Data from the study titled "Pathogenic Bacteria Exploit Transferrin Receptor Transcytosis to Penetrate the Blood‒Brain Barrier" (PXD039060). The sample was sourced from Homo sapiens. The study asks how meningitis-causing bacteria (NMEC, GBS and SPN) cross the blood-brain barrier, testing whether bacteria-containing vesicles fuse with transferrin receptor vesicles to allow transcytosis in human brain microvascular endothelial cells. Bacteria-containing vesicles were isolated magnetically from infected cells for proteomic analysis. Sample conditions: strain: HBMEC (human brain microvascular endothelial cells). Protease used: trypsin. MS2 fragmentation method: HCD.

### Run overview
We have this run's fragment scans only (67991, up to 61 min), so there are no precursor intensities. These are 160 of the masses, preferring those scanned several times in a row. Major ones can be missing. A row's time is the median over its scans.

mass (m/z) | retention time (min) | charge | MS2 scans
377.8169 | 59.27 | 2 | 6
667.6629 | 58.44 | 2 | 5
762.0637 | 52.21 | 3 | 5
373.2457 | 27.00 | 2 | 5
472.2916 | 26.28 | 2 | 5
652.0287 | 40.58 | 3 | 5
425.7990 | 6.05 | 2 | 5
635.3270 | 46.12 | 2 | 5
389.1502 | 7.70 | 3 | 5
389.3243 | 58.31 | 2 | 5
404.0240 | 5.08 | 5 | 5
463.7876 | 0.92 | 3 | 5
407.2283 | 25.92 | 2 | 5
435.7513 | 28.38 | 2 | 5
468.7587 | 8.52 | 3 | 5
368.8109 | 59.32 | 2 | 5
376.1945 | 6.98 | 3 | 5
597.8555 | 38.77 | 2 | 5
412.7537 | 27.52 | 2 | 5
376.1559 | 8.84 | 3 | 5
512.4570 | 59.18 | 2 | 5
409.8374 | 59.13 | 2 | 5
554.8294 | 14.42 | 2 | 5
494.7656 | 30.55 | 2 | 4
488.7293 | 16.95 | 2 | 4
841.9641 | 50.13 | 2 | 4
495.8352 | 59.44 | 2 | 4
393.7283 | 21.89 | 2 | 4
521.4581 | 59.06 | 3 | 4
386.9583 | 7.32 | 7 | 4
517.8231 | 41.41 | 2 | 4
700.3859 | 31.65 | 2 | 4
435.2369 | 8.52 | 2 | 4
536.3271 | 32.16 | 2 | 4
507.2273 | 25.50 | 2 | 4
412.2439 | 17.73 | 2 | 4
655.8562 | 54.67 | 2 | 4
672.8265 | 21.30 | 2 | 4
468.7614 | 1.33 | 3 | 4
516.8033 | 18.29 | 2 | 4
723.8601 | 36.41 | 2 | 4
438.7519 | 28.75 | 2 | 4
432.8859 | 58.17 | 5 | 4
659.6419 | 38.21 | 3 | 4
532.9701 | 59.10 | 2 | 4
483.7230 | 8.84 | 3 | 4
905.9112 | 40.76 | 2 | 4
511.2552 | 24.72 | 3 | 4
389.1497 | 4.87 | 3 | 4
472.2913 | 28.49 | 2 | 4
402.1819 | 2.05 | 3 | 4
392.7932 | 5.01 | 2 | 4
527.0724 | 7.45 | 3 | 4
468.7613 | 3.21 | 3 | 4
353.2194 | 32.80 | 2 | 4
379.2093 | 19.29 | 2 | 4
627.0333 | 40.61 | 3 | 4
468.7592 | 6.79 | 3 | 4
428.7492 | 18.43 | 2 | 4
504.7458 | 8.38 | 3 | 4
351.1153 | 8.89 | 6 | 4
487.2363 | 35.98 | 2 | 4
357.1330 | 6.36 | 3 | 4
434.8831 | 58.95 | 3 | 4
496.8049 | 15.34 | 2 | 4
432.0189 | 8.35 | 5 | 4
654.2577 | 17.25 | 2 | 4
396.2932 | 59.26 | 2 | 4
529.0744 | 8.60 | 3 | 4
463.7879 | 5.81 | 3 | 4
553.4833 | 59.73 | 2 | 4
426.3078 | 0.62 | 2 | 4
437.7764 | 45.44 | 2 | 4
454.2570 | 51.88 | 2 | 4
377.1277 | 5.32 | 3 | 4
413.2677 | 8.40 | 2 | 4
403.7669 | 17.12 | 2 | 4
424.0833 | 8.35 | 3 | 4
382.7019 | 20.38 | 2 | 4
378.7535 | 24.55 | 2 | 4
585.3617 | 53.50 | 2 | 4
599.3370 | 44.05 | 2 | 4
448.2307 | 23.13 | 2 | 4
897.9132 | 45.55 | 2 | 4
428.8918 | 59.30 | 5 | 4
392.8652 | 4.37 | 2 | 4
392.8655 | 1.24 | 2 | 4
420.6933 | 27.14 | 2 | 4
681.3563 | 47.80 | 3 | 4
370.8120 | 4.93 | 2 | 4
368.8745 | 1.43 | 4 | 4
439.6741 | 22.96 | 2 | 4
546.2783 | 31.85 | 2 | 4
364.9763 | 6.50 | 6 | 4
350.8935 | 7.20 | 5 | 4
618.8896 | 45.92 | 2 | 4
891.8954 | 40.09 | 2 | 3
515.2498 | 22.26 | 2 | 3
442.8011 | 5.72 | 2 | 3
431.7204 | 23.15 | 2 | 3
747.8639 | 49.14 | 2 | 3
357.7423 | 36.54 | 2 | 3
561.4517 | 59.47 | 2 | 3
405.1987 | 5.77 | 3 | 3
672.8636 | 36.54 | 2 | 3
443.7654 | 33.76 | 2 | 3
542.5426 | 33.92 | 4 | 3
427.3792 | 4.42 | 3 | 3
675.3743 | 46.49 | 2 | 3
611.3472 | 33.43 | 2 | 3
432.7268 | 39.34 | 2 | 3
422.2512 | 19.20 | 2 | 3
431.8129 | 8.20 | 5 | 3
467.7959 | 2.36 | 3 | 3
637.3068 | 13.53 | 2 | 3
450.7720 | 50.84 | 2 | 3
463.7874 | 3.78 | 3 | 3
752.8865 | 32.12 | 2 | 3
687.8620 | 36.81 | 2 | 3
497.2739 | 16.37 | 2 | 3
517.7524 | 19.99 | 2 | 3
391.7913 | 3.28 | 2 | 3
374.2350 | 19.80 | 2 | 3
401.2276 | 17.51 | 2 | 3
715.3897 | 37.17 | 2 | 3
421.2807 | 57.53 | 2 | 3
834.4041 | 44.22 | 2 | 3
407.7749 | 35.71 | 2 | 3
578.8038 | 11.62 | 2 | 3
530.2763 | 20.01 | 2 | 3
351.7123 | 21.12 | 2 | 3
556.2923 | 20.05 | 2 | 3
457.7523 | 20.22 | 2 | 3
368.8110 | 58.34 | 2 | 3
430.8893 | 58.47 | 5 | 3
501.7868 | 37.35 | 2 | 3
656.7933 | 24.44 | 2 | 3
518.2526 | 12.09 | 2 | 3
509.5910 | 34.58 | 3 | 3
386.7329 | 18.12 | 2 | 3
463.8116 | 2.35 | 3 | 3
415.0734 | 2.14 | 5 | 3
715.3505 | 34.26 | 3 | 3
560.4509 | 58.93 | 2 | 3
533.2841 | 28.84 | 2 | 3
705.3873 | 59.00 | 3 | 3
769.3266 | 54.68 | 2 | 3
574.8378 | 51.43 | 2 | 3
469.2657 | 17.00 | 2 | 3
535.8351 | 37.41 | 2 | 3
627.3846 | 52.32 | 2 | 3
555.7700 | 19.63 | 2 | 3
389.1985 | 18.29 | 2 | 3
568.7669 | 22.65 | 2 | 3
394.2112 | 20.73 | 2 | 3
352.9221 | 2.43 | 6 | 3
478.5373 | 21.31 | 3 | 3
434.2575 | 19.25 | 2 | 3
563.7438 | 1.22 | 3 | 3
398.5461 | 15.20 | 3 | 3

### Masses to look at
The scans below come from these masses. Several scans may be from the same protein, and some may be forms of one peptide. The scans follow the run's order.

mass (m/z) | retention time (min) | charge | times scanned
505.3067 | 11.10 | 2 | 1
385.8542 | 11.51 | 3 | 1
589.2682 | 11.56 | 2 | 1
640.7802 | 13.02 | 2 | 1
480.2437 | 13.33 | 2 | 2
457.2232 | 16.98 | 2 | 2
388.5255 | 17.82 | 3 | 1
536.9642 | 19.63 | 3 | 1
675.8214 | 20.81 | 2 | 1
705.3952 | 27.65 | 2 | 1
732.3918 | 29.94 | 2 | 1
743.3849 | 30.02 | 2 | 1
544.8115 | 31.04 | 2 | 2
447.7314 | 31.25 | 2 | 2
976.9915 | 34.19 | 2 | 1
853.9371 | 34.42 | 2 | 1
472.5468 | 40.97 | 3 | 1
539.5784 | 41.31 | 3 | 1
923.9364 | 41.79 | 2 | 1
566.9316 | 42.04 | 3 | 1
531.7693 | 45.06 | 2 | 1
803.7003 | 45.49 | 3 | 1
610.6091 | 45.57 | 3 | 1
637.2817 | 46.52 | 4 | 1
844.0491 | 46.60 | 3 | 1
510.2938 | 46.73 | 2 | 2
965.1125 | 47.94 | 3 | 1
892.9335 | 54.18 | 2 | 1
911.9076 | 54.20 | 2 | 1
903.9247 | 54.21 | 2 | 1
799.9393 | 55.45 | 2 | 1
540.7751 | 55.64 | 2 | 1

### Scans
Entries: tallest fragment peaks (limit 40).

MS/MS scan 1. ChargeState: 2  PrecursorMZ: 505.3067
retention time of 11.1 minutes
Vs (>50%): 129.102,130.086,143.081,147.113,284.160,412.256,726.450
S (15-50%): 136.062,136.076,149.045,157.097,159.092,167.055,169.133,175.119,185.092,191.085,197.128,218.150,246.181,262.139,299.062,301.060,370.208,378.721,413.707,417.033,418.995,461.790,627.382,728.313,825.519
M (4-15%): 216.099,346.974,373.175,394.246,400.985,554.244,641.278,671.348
Peptide call: SPVVSKPPAK, very high
Interpreted peaks:
mz,ion
129.102,y1-H2O
130.086,y1-NH3
147.113,y1
157.097,a2
169.133,internal PV-CO
185.092,b2
197.128,internal PV
218.150,y2
284.160,b3
394.246,y4-H2O
412.256,y4
461.790,y9++
627.382,y6
726.450,y7
825.519,y8

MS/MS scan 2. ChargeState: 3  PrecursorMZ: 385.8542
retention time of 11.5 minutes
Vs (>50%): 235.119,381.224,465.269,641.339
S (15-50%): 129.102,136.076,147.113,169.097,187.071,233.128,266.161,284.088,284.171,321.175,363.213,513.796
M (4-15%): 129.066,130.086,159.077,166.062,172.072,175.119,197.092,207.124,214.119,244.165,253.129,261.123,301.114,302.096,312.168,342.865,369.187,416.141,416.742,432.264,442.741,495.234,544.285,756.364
Peptide call: VNGEDPYPHK, very high
Interpreted peaks:
mz,ion
129.102,y1-H2O
130.086,y1-NH3
136.076,immonium Y
147.113,y1
159.077,internal GE-CO
172.072,internal NG
187.071,internal GE
197.092,b2-NH3
207.124,internal PH-CO
214.119,b2
233.128,internal PY-CO
235.119,internal PH
253.129,b3-H2O
261.123,internal PY
266.161,y2-H2O
284.088,internal GED-H2O
284.171,y2
301.114,internal NGE
302.096,internal GED
321.175,y5++
363.213,y3-H2O
381.224,y3
416.141,internal NGED
495.234,internal PYPH
544.285,y4
641.339,y5
756.364,y6

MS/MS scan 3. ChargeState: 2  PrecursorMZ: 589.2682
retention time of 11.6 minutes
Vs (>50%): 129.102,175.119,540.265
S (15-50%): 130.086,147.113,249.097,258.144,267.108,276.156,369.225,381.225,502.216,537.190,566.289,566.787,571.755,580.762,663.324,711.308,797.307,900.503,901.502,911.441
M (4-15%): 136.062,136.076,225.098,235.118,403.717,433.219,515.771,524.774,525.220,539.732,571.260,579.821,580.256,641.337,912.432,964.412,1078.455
Relative to scan 2, the neutral mass is about 21.98 Da heavier. Shared peaks include scan 2's y1, y3 and y5.
Peptide call: VNGEDPYPHK plus a sodium ion in place of a proton (+21.982 Da), site not determined, high
Interpreted peaks:
mz,ion
129.102,y1-H2O
130.086,y1-NH3
136.076,immonium Y
147.113,y1
381.225,y3
537.190,b5
539.732,y9++
580.256,precursor-H2O++
580.762,precursor-H2O++ isotope
641.337,y5
797.307,b7
964.412,y8
1078.455,y9

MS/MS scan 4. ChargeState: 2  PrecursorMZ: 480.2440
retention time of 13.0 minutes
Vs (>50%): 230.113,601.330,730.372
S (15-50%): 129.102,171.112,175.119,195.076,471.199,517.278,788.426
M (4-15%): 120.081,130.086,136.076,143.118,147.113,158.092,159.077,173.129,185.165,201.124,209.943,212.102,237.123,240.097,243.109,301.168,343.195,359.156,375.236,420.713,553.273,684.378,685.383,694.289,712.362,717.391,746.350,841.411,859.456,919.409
Peptide call: TQEPESIR, high
Interpreted peaks:
mz,ion
158.092,y1-NH3
173.129,internal SI-CO
175.119,y1
201.124,internal SI
212.102,b2-H2O
230.113,b2
301.168,y5++
359.156,b3
375.236,y3
420.713,y7-H2O++
601.330,y5
712.362,y6-H2O
730.372,y6
841.411,y7-NH3

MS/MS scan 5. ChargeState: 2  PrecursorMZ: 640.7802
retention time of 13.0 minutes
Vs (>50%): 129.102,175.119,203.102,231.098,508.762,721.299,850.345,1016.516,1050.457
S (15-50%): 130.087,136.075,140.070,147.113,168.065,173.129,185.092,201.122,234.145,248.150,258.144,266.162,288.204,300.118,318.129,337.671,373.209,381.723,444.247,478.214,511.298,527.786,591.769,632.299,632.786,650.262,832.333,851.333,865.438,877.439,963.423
Peptide call: TESLEAGDDESK, very high
Interpreted peaks:
mz,ion
129.102,y1-H2O
130.087,y1-NH3
147.113,y1
173.129,internal SL-CO
201.122,internal SL
203.102,a2
231.098,b2
234.145,y2
300.118,b3-H2O
318.129,b3
478.214,y4
650.262,y6
721.299,y7
832.333,y8-H2O
850.345,y8
963.423,y9
1050.457,y10

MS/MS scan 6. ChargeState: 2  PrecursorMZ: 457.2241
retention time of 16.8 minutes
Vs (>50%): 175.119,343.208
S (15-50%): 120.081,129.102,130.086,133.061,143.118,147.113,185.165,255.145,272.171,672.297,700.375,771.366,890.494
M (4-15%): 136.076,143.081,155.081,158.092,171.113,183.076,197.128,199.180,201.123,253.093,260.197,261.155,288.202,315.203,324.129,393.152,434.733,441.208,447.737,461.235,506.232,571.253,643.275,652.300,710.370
Peptide call: APWEDPAK, high
Interpreted peaks:
mz,ion
129.102,y1-H2O
130.086,y1-NH3
147.113,y1
201.123,y2-NH3
315.203,y3

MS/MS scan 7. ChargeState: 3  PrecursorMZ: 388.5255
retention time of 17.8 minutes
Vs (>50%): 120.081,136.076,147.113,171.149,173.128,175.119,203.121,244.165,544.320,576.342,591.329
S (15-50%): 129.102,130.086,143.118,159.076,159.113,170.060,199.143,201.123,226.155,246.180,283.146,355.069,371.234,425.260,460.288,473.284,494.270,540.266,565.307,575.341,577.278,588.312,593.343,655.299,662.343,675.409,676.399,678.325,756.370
Peptide call: VYFVDHNNR, moderate
Interpreted peaks:
mz,ion
120.081,immonium F
136.076,immonium Y
175.119,y1
540.266,y4
655.299,y5

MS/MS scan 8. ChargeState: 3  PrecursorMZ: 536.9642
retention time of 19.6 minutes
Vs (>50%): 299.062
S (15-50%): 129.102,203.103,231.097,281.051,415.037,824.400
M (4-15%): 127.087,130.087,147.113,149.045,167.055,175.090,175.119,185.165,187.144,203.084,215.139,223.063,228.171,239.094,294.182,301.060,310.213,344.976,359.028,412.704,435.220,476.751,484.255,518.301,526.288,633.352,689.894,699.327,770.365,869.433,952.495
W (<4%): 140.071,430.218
Peptide call: TEITIVKPQESAHR, high
Interpreted peaks:
mz,ion
175.119,y1
203.103,a2
231.097,b2
412.704,y7++
476.751,y8++
526.288,y9++
633.352,y11++
689.894,y12++
824.400,y7
952.495,y8

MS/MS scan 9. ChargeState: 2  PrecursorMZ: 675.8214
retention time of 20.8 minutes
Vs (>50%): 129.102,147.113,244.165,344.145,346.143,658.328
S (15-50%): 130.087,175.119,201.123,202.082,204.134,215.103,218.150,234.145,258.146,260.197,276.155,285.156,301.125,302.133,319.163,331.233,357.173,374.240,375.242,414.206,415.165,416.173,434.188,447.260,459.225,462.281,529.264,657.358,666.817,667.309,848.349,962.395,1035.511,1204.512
Peptide call: NSNPALNDNLEK with a sodium ion in place of a proton (+21.982 Da) (unlocalised), high
Interpreted peaks:
mz,ion
129.102,y1-H2O
130.087,y1-NH3
147.113,y1
202.082,b2
258.146,y2-H2O
276.155,y2
666.817,precursor-H2O++
667.309,precursor-NH3++
848.349,b8
962.395,b9
1035.511,y9
1204.512,b11

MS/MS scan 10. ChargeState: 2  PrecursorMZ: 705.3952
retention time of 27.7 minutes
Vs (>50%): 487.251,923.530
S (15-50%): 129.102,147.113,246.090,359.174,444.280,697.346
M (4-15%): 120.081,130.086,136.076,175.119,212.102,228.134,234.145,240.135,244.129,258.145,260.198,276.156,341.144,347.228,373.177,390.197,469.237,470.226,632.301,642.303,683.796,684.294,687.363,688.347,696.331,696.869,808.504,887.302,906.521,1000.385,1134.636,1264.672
Peptide call: RPQVTLLDPNEK, high
Interpreted peaks:
mz,ion
129.102,y1-H2O
130.086,y1-NH3
147.113,y1
212.102,internal PN
228.134,internal QV
258.145,y2-H2O
276.156,y2
341.144,internal PNE
390.197,y3
469.237,y4-H2O
470.226,y4-NH3
487.251,y4
697.346,y6-H2O
808.504,b7
923.530,b8

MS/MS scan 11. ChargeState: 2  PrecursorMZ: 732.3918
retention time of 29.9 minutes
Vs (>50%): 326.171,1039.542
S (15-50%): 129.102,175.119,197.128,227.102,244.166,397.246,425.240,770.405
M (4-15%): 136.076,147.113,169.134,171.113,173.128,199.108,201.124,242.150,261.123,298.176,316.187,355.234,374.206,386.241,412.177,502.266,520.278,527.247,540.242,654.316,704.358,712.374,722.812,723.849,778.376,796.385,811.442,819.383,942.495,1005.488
Peptide call: VPEVPTAPATDAAPK, very high
Interpreted peaks:
mz,ion
129.102,y1-H2O
147.113,y1
169.134,a2
171.113,internal PT-CO
197.128,b2
199.108,internal PT
227.102,internal PE
244.166,y2
298.176,a3
326.171,b3
386.241,y4
397.246,a4
425.240,b4
520.278,y11++
527.247,internal PATDAA
770.405,y8
942.495,y10
1039.542,y11

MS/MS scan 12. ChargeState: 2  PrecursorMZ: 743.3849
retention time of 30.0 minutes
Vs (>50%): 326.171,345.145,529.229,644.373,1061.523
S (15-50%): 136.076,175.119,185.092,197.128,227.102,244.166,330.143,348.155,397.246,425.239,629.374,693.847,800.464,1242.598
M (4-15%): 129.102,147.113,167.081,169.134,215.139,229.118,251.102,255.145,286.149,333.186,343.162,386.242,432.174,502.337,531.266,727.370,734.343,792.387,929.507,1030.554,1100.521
Relative to scan 11, the neutral mass is about 21.99 Da heavier. Shared peaks include that scan's b2, b3, b4, y1, y2 and y4. Moved by the same mass, divided by the ion's charge: scan 11's y8 to 792.387, y11 to 1061.523, y11++ to 531.266.
Peptide call: VPEVPTAPATDAAPK with a sodium ion in place of a proton (+21.982 Da) (unlocalised), high
Interpreted peaks:
mz,ion
129.102,y1-H2O
147.113,y1
169.134,a2
197.128,b2
244.166,y2
326.171,b3
386.242,y4
397.246,a4
425.239,b4
531.266,y11++
693.847,y14++
792.387,y8
1061.523,y11
1100.521,b11
1242.598,b13

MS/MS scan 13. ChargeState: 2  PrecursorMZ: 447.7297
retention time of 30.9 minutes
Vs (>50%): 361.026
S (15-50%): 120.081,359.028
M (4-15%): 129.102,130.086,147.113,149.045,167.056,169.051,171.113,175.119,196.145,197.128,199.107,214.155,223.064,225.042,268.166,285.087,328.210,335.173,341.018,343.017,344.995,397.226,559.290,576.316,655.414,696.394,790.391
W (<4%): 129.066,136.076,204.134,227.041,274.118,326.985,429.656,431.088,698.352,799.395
Peptide call: NGFQIGMK, moderate
Interpreted peaks:
mz,ion
120.081,immonium F
129.102,y1-H2O
130.086,y1-NH3
147.113,y1
335.173,y3
559.290,y5-NH3
576.316,y5

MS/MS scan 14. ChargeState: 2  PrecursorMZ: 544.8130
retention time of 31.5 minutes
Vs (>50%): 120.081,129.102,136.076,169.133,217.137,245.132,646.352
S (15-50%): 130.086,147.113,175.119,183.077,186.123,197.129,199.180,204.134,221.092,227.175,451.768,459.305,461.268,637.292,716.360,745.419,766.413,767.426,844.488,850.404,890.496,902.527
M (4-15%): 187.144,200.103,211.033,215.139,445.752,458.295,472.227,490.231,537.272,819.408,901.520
Peptide call: IMVVGQSGLGK, very high
Interpreted peaks:
mz,ion
129.102,y1-H2O
130.086,y1-NH3
147.113,y1
186.123,y2-H2O
204.134,y2
217.137,a2
245.132,b2
461.268,y5
646.352,y7
745.419,y8
844.488,y9

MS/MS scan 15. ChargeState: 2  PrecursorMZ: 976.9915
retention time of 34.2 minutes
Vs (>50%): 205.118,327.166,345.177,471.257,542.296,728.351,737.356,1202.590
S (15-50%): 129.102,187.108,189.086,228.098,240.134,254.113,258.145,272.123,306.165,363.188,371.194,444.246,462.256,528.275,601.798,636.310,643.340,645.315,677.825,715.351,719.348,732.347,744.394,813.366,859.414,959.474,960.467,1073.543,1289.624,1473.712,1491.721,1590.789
Peptide call: KENVATTDTLESTTVGTSV, very high
Interpreted peaks:
mz,ion
187.108,y2-H2O
189.086,internal ST
205.118,y2
240.134,b2-H2O
258.145,b2
306.165,y3
345.177,y4-H2O
363.188,y4
444.246,y5-H2O
462.256,y5
471.257,b4
528.275,b10-H2O++
542.296,b5
601.798,b11++
636.310,b12-H2O++
643.340,b6
645.315,b12++
737.356,b14-H2O++
744.394,b7
859.414,b8
960.467,b9
1073.543,b10
1202.590,b11
1289.624,b12
1473.712,b14-H2O
1491.721,b14
1590.789,b15

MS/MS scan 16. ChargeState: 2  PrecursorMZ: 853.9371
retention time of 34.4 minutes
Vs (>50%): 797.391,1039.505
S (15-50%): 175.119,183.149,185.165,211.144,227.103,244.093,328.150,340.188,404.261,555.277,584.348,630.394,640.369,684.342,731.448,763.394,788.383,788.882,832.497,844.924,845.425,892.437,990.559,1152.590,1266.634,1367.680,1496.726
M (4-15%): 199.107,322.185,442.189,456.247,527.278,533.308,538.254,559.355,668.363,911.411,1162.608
Peptide call: LPETNLFETEETRK, very high
Interpreted peaks:
mz,ion
183.149,a2
199.107,internal PE-CO
211.144,b2
227.103,internal PE
328.150,internal PET
340.188,b3
404.261,y3
527.278,a5
533.308,y4
538.254,b5-NH3
555.277,b5
640.369,a6
668.363,b6
684.342,y11++
763.394,y6
788.383,y13-H2O++
788.882,y13-NH3++
797.391,y13++
844.924,precursor-H2O++
845.425,precursor-NH3++
892.437,y7
1039.505,y8
1152.590,y9
1266.634,y10
1367.680,y11
1496.726,y12

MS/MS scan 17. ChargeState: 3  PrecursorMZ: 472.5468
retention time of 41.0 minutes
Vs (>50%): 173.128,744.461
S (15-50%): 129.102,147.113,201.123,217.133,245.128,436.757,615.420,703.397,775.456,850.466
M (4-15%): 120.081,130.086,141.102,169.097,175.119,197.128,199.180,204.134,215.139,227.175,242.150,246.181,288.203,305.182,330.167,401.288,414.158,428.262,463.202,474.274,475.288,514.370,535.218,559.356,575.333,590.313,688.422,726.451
Peptide call: GSTLDLSDLEAEK plus a calcium ion in place of two protons (+37.947 Da), site not determined, low
Interpreted peaks:
mz,ion
129.102,y1-H2O
130.086,y1-NH3
147.113,y1
330.167,y3-NH3
463.202,y8-NH3++

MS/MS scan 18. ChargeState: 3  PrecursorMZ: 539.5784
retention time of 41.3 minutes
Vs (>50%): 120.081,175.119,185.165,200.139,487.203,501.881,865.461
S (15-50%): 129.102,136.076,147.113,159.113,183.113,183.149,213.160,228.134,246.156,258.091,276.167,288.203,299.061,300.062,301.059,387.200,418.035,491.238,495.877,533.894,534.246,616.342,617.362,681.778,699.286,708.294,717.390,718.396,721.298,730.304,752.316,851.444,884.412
Peptide call: LPETNLFETEETR with a calcium ion in place of two protons (+37.947 Da); the site is not settled, low
Interpreted peaks:
mz,ion
120.081,immonium F
175.119,y1
183.149,a2
276.167,y2
387.200,y3-H2O
501.881,y12+++
533.894,precursor-NH3+++
534.246,y4
752.316,y12++

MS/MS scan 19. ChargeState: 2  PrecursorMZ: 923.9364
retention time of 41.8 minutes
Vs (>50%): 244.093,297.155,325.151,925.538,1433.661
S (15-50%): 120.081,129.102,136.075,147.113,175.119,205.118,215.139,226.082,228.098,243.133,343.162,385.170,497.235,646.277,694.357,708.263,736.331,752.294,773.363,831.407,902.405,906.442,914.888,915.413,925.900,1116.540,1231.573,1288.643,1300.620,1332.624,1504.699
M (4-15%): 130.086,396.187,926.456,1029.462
Peptide call: no reliable match

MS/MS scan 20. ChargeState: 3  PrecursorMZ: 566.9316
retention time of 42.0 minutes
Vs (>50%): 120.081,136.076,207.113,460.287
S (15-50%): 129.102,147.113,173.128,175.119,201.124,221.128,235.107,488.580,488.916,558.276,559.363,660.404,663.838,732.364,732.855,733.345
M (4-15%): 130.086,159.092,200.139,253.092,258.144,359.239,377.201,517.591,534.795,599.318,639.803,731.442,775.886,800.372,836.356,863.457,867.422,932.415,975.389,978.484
Peptide call: AYADYHDLMEITEK, very high
Interpreted peaks:
mz,ion
129.102,y1-H2O
130.086,y1-NH3
136.076,immonium Y
147.113,y1
207.113,a2
235.107,b2
258.144,y2-H2O
377.201,y3
558.276,y9++
639.803,y10++
732.364,y6-H2O
733.345,y6-NH3
863.457,y7
978.484,y8

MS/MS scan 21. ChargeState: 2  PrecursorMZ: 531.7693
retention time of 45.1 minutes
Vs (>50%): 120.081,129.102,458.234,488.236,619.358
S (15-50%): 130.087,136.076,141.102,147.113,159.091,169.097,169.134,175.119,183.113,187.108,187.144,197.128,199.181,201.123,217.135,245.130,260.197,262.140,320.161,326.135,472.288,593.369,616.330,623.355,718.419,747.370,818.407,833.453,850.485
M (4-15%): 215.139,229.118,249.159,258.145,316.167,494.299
Peptide call: FPAMKPEDK, very high
Interpreted peaks:
mz,ion
120.081,immonium F
129.102,y1-H2O
130.087,y1-NH3
147.113,y1
217.135,a2
245.130,b2
262.140,y2
316.167,b3
458.234,y8++
488.236,y4
616.330,y5
747.370,y6
818.407,y7

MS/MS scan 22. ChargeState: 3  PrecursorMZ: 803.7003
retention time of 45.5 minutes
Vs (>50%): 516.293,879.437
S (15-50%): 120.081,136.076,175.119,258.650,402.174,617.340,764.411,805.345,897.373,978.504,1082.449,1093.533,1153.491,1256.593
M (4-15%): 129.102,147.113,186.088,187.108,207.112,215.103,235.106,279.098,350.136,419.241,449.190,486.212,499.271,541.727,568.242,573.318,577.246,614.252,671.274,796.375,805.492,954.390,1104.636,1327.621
Peptide call: TYHPDGPEGQAYDVDFTPPFR, very high
Interpreted peaks:
mz,ion
120.081,immonium F
136.076,immonium Y
175.119,y1
186.088,internal GQ
187.108,internal DV-CO
207.112,internal AY-CO
215.103,internal DV
235.106,internal AY
258.650,y4++
279.098,internal YD
350.136,internal AYD
402.174,b3
419.241,y3
449.190,b8++
499.271,y4-NH3
516.293,y4
541.727,b10++
568.242,b11-H2O++
577.246,b11++
614.252,b5
617.340,y5
671.274,b6
764.411,y6
879.437,y7
897.373,b8
954.390,b9
978.504,y8
1082.449,b10
1093.533,y9
1153.491,b11
1256.593,y10
1327.621,y11

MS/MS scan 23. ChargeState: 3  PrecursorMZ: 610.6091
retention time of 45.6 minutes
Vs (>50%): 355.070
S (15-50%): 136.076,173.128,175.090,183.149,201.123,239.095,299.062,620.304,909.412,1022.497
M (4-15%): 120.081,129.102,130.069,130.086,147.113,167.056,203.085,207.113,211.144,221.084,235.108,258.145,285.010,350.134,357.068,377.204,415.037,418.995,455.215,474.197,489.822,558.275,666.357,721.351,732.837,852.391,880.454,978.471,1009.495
Against scan 20, the neutral mass is about 131.03 Da heavier. Recurring here: scan 20's y1, y3, y8 and y9++.
Peptide call: MAYADYHDLMEITEK, high
Interpreted peaks:
mz,ion
129.102,y1-H2O
130.069,y2-NH3++
130.086,y1-NH3
136.076,immonium Y
147.113,y1
175.090,a2
203.085,b2
258.145,y2-H2O
377.204,y3
558.275,y9++
732.837,y12++
978.471,y8

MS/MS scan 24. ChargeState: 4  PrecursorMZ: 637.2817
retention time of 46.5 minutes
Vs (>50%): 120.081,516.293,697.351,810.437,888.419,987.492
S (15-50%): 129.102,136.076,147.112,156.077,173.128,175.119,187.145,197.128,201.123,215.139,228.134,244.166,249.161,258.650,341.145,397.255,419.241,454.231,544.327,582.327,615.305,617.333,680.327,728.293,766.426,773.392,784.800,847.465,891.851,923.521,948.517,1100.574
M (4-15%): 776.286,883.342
Peptide call: VTYHPDGPEGQAYDVDFTPPFR plus a calcium ion in place of two protons (+37.947 Da), site not determined, low
Interpreted peaks:
mz,ion
120.081,immonium F
136.076,immonium Y
173.128,a2
175.119,y1
201.123,b2
258.650,y4++
419.241,y3
516.293,y4
776.286,b14-NH3++
784.800,b14++
883.342,b16-NH3++
891.851,b16++

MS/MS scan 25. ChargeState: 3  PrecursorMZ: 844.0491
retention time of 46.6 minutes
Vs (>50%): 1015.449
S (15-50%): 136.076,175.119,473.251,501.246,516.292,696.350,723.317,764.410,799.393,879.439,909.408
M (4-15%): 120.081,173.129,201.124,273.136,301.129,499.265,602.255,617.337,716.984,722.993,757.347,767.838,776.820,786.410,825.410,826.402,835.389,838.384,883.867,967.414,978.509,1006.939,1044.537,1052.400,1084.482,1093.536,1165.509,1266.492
Against scan 22, this peptide measures about 121.05 Da heavier. Shared peaks include scan 22's y1, y4, y5, y6, y7, y8 and y9. Shifted by that mass, divided by the ion's charge: that scan's b10++ to 602.255 (b11++ here).
Peptide call: VTYHPDGPEGQAYDVDFTPPFR, carrying a sodium ion in place of a proton (+21.982 Da) at an undetermined site, high
Interpreted peaks:
mz,ion
120.081,immonium F
136.076,immonium Y
173.129,a2
175.119,y1
201.124,b2
273.136,internal YH-CO
301.129,internal YH
473.251,a4
499.265,y4-NH3
501.246,b4
516.292,y4
602.255,b11++
617.337,y5
722.993,y19+++
764.410,y6
776.820,b14++
879.439,y7
883.867,b16++
909.408,y16++
978.509,y8
1006.939,y18-NH3++
1015.449,y18++
1093.536,y9
1165.509,y20++

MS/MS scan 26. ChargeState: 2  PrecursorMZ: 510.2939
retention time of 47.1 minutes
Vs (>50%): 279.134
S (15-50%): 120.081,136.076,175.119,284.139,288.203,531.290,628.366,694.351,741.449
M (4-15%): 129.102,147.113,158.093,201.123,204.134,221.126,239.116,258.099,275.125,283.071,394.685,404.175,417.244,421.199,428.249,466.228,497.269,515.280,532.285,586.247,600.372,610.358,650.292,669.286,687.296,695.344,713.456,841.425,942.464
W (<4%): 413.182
Peptide call: KGELSIIPY, very high
Interpreted peaks:
mz,ion
136.076,immonium Y
201.123,internal LS
279.134,y2
428.249,b4
497.269,b5-H2O
515.280,b5
600.372,a6
610.358,b6-H2O
628.366,b6
713.456,a7
741.449,b7

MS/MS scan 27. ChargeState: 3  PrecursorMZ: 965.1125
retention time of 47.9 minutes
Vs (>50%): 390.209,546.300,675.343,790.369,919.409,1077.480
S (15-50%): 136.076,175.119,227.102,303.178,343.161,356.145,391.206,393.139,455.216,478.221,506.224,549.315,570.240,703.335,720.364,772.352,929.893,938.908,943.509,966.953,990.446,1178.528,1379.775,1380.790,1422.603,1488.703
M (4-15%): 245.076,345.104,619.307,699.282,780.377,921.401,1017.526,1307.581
Peptide call: LDNYLTSPLPEEVDETSAEDEGVSQR, very high
Interpreted peaks:
mz,ion
136.076,immonium Y
175.119,y1
227.102,internal PE
245.076,internal DE
303.178,y2
343.161,b3
356.145,internal PEE
390.209,y3
393.139,internal DNY
455.216,internal PEEV
506.224,b4
546.300,y5
570.240,internal PEEVD
619.307,b5
675.343,y6
699.282,internal PEEVDE
703.335,b6-NH3
772.352,y7-H2O
790.369,y7
919.409,y8
929.893,y17-H2O++
938.908,y17++
990.446,y9
1017.526,b9
1077.480,y10
1178.528,y11
1307.581,y12
1422.603,y13

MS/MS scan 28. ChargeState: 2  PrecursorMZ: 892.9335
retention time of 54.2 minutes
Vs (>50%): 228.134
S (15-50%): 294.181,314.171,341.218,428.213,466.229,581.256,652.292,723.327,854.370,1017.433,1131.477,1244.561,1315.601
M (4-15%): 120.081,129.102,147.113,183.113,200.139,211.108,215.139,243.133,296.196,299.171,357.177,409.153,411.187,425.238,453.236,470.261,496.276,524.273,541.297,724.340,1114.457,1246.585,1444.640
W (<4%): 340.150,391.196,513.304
Peptide call: LNLEAINYMAADGDFK, very high
Interpreted peaks:
mz,ion
120.081,immonium F
129.102,y1-H2O
147.113,y1
200.139,a2
211.108,b2-NH3
215.139,internal LE-CO
228.134,b2
243.133,internal LE
294.181,y2
299.171,internal AIN
314.171,internal LEA
341.218,b3
357.177,internal NLE
391.196,y3-H2O
409.153,internal NYM
428.213,internal NLEA
453.236,b4-NH3
466.229,y4
470.261,b4
513.304,a5
524.273,b5-NH3
541.297,b5
581.256,y5
652.292,y6
723.327,y7
854.370,y8
1017.433,y9
1114.457,y10-NH3
1131.477,y10
1244.561,y11
1315.601,y12
1444.640,y13

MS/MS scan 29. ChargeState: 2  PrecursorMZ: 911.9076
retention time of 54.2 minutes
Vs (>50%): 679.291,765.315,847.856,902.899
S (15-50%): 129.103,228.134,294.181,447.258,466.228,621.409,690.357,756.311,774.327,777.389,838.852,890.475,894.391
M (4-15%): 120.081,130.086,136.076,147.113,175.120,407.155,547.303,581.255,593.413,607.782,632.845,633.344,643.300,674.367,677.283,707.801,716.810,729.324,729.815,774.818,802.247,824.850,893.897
Peptide call: LNLEAINYMAADGDFK with a calcium ion in place of two protons (+37.947 Da); the site is not settled, low
Interpreted peaks:
mz,ion
120.081,immonium F
129.103,y1-H2O
130.086,y1-NH3
136.076,immonium Y
147.113,y1
228.134,b2
294.181,y2
466.228,y4
581.255,y5
902.899,precursor-H2O++

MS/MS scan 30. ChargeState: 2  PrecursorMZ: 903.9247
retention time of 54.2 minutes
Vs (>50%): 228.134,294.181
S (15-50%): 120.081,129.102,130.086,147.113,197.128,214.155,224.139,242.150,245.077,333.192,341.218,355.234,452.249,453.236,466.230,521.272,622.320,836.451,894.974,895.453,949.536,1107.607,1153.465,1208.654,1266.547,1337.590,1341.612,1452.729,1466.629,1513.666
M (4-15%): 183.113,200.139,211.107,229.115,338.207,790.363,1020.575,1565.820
Relative to scan 28, the neutral mass is about 21.98 Da heavier. The peaks in common include scan 28's b2, b3, y1, y2 and y4. Moved by the same mass: scan 28's y10 to 1153.465, y11 to 1266.547, y12 to 1337.590, y13 to 1466.629.
Peptide call: LNLEAINYMAADGDFK plus a sodium ion in place of a proton (+21.982 Da), site not determined, high
Interpreted peaks:
mz,ion
120.081,immonium F
129.102,y1-H2O
130.086,y1-NH3
147.113,y1
200.139,a2
211.107,b2-NH3
228.134,b2
294.181,y2
341.218,b3
452.249,b4-H2O
453.236,b4-NH3
466.230,y4
790.363,y14++
1153.465,y10
1266.547,y11
1337.590,y12
1341.612,b12
1466.629,y13
1513.666,b14

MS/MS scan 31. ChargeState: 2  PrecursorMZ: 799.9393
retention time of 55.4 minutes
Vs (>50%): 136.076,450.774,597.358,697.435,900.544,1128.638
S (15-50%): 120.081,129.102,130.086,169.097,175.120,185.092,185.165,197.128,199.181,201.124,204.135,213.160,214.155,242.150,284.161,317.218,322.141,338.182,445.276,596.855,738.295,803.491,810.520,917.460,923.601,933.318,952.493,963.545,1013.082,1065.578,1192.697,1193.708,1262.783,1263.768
Peptide call: VLTGYLNYMVQLGK, high
Interpreted peaks:
mz,ion
129.102,y1-H2O
130.086,y1-NH3
136.076,immonium Y
185.165,a2
204.135,y2
213.160,b2
317.218,y3
322.141,internal TGY
445.276,y4
952.493,y8
1065.578,y9
Probably mixed in: DRDNDSDDVESNLLLPAGIALR, charge 3, m/z 800.07; its peaks: y1 175.120, y7 697.435, y8 810.520, y9 923.601, b8 933.318

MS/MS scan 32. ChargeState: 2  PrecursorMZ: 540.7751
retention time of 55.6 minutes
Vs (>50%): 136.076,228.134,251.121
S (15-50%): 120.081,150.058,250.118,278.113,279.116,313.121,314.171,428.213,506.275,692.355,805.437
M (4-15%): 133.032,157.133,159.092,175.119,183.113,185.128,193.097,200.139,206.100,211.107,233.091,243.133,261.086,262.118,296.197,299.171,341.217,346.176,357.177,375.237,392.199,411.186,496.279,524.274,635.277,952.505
Relative to scan 28, this peptide measures about 704.32 Da lighter. Recurring here: scan 28's b2 and b3. Moved by the same mass: that scan's y8 to 150.058 (y1 here), y9 to 313.121 (y2 here).
Peptide call: LNLEAINYM, high
Interpreted peaks:
mz,ion
136.076,immonium Y
150.058,y1
200.139,a2
211.107,b2-NH3
228.134,b2
299.171,internal AIN
313.121,y2
314.171,internal LEA
341.217,b3
357.177,internal NLE
428.213,internal NLEA
524.274,b5-NH3

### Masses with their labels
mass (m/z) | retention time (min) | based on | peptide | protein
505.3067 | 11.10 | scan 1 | SPVVSKPPAK | TMF1
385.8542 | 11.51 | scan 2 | VNGEDPYPHK | KARS1
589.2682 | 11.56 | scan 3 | VNGEDPYPHK + a sodium ion in place of a proton (+21.982 Da) (site open) | KARS1
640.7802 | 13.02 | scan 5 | TESLEAGDDESK | ZC3H13
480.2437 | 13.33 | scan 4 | TQEPESIR | CLTB
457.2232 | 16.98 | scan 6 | APWEDPAK | NAV2
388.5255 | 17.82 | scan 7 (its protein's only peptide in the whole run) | VYFVDHNNR (uncertain) | SMURF2, if the peptide is right (rests on one peptide)
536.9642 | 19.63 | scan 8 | TEITIVKPQESAHR | SEPTIN9
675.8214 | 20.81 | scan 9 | NSNPALNDNLEK + a sodium ion in place of a proton (+21.982 Da) (site open) | CLIC1
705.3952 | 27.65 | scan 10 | RPQVTLLDPNEK | CYB5R1
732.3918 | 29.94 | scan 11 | VPEVPTAPATDAAPK | SEPTIN9
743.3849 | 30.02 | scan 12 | VPEVPTAPATDAAPK with a sodium ion in place of a proton (+21.982 Da) (unlocalised) | SEPTIN9
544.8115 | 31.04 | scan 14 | IMVVGQSGLGK | SEPTIN9 (or a close relative)
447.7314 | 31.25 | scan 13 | NGFQIGMK (uncertain) | CELF1 (or a close relative), if the peptide is right
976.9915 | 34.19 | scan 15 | KENVATTDTLESTTVGTSV | KARS1
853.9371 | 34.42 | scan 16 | LPETNLFETEETRK | KARS1
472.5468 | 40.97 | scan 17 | GSTLDLSDLEAEK and a calcium ion in place of two protons (+37.947 Da), position not fixed by the fragments (only a guess) | SCD, if the peptide is right
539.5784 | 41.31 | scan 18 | LPETNLFETEETR plus a calcium ion in place of two protons (+37.947 Da), site not determined (only a guess) | KARS1, if the peptide is right
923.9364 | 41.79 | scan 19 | unknown | -
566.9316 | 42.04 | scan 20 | AYADYHDLMEITEK | KARS1
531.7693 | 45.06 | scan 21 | FPAMKPEDK | KARS1
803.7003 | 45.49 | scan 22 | TYHPDGPEGQAYDVDFTPPFR | KARS1
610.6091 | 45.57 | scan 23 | MAYADYHDLMEITEK | KARS1
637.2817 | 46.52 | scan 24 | VTYHPDGPEGQAYDVDFTPPFR + a calcium ion in place of two protons (+37.947 Da) (site open) (only a guess) | KARS1, if the peptide is right
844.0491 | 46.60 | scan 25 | VTYHPDGPEGQAYDVDFTPPFR with a sodium ion in place of a proton (+21.982 Da) (unlocalised) | KARS1
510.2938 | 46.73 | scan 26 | KGELSIIPY | KARS1
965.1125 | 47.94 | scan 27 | LDNYLTSPLPEEVDETSAEDEGVSQR | CLIC1
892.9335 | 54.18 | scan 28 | LNLEAINYMAADGDFK | LGALS1
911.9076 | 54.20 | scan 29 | LNLEAINYMAADGDFK with a calcium ion in place of two protons (+37.947 Da) (unlocalised) (only a guess) | LGALS1, if the peptide is right
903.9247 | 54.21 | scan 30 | LNLEAINYMAADGDFK with a sodium ion in place of a proton (+21.982 Da); the site is not settled | LGALS1
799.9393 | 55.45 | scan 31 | VLTGYLNYMVQLGK | ECE1
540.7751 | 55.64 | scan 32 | LNLEAINYM | LGALS1

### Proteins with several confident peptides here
- Scans 2, 3, 15, 16, 20, 21, 22, 23, 25 and 26: 9 peptides of Lysine--tRNA ligase (KARS1, Q15046). These scans cover residues 89-98, 193-201, 342-356, 371-392, 408-421 and 570-597 of its 597 residues. Scans 18 and 24 may belong here too.
- Scans 8, 11, 12 and 14: 3 peptides of Septin-9 (SEPTIN9, Q9UHD8). These scans cover residues 150-163, 172-186 and 301-311 of its 586 residues. 1 of the peptides could also come from a close relative.
- Scans 9 and 27: 2 peptides of Chloride intracellular channel protein 1 (CLIC1, O00299). These scans cover residues 120-131 and 140-165 of its 241 residues.
- Scans 28, 30 and 32: 2 peptides of Galectin-1 (LGALS1, P09382). These scans cover residues 113-128 of its 135 residues. Scan 29 may belong here too.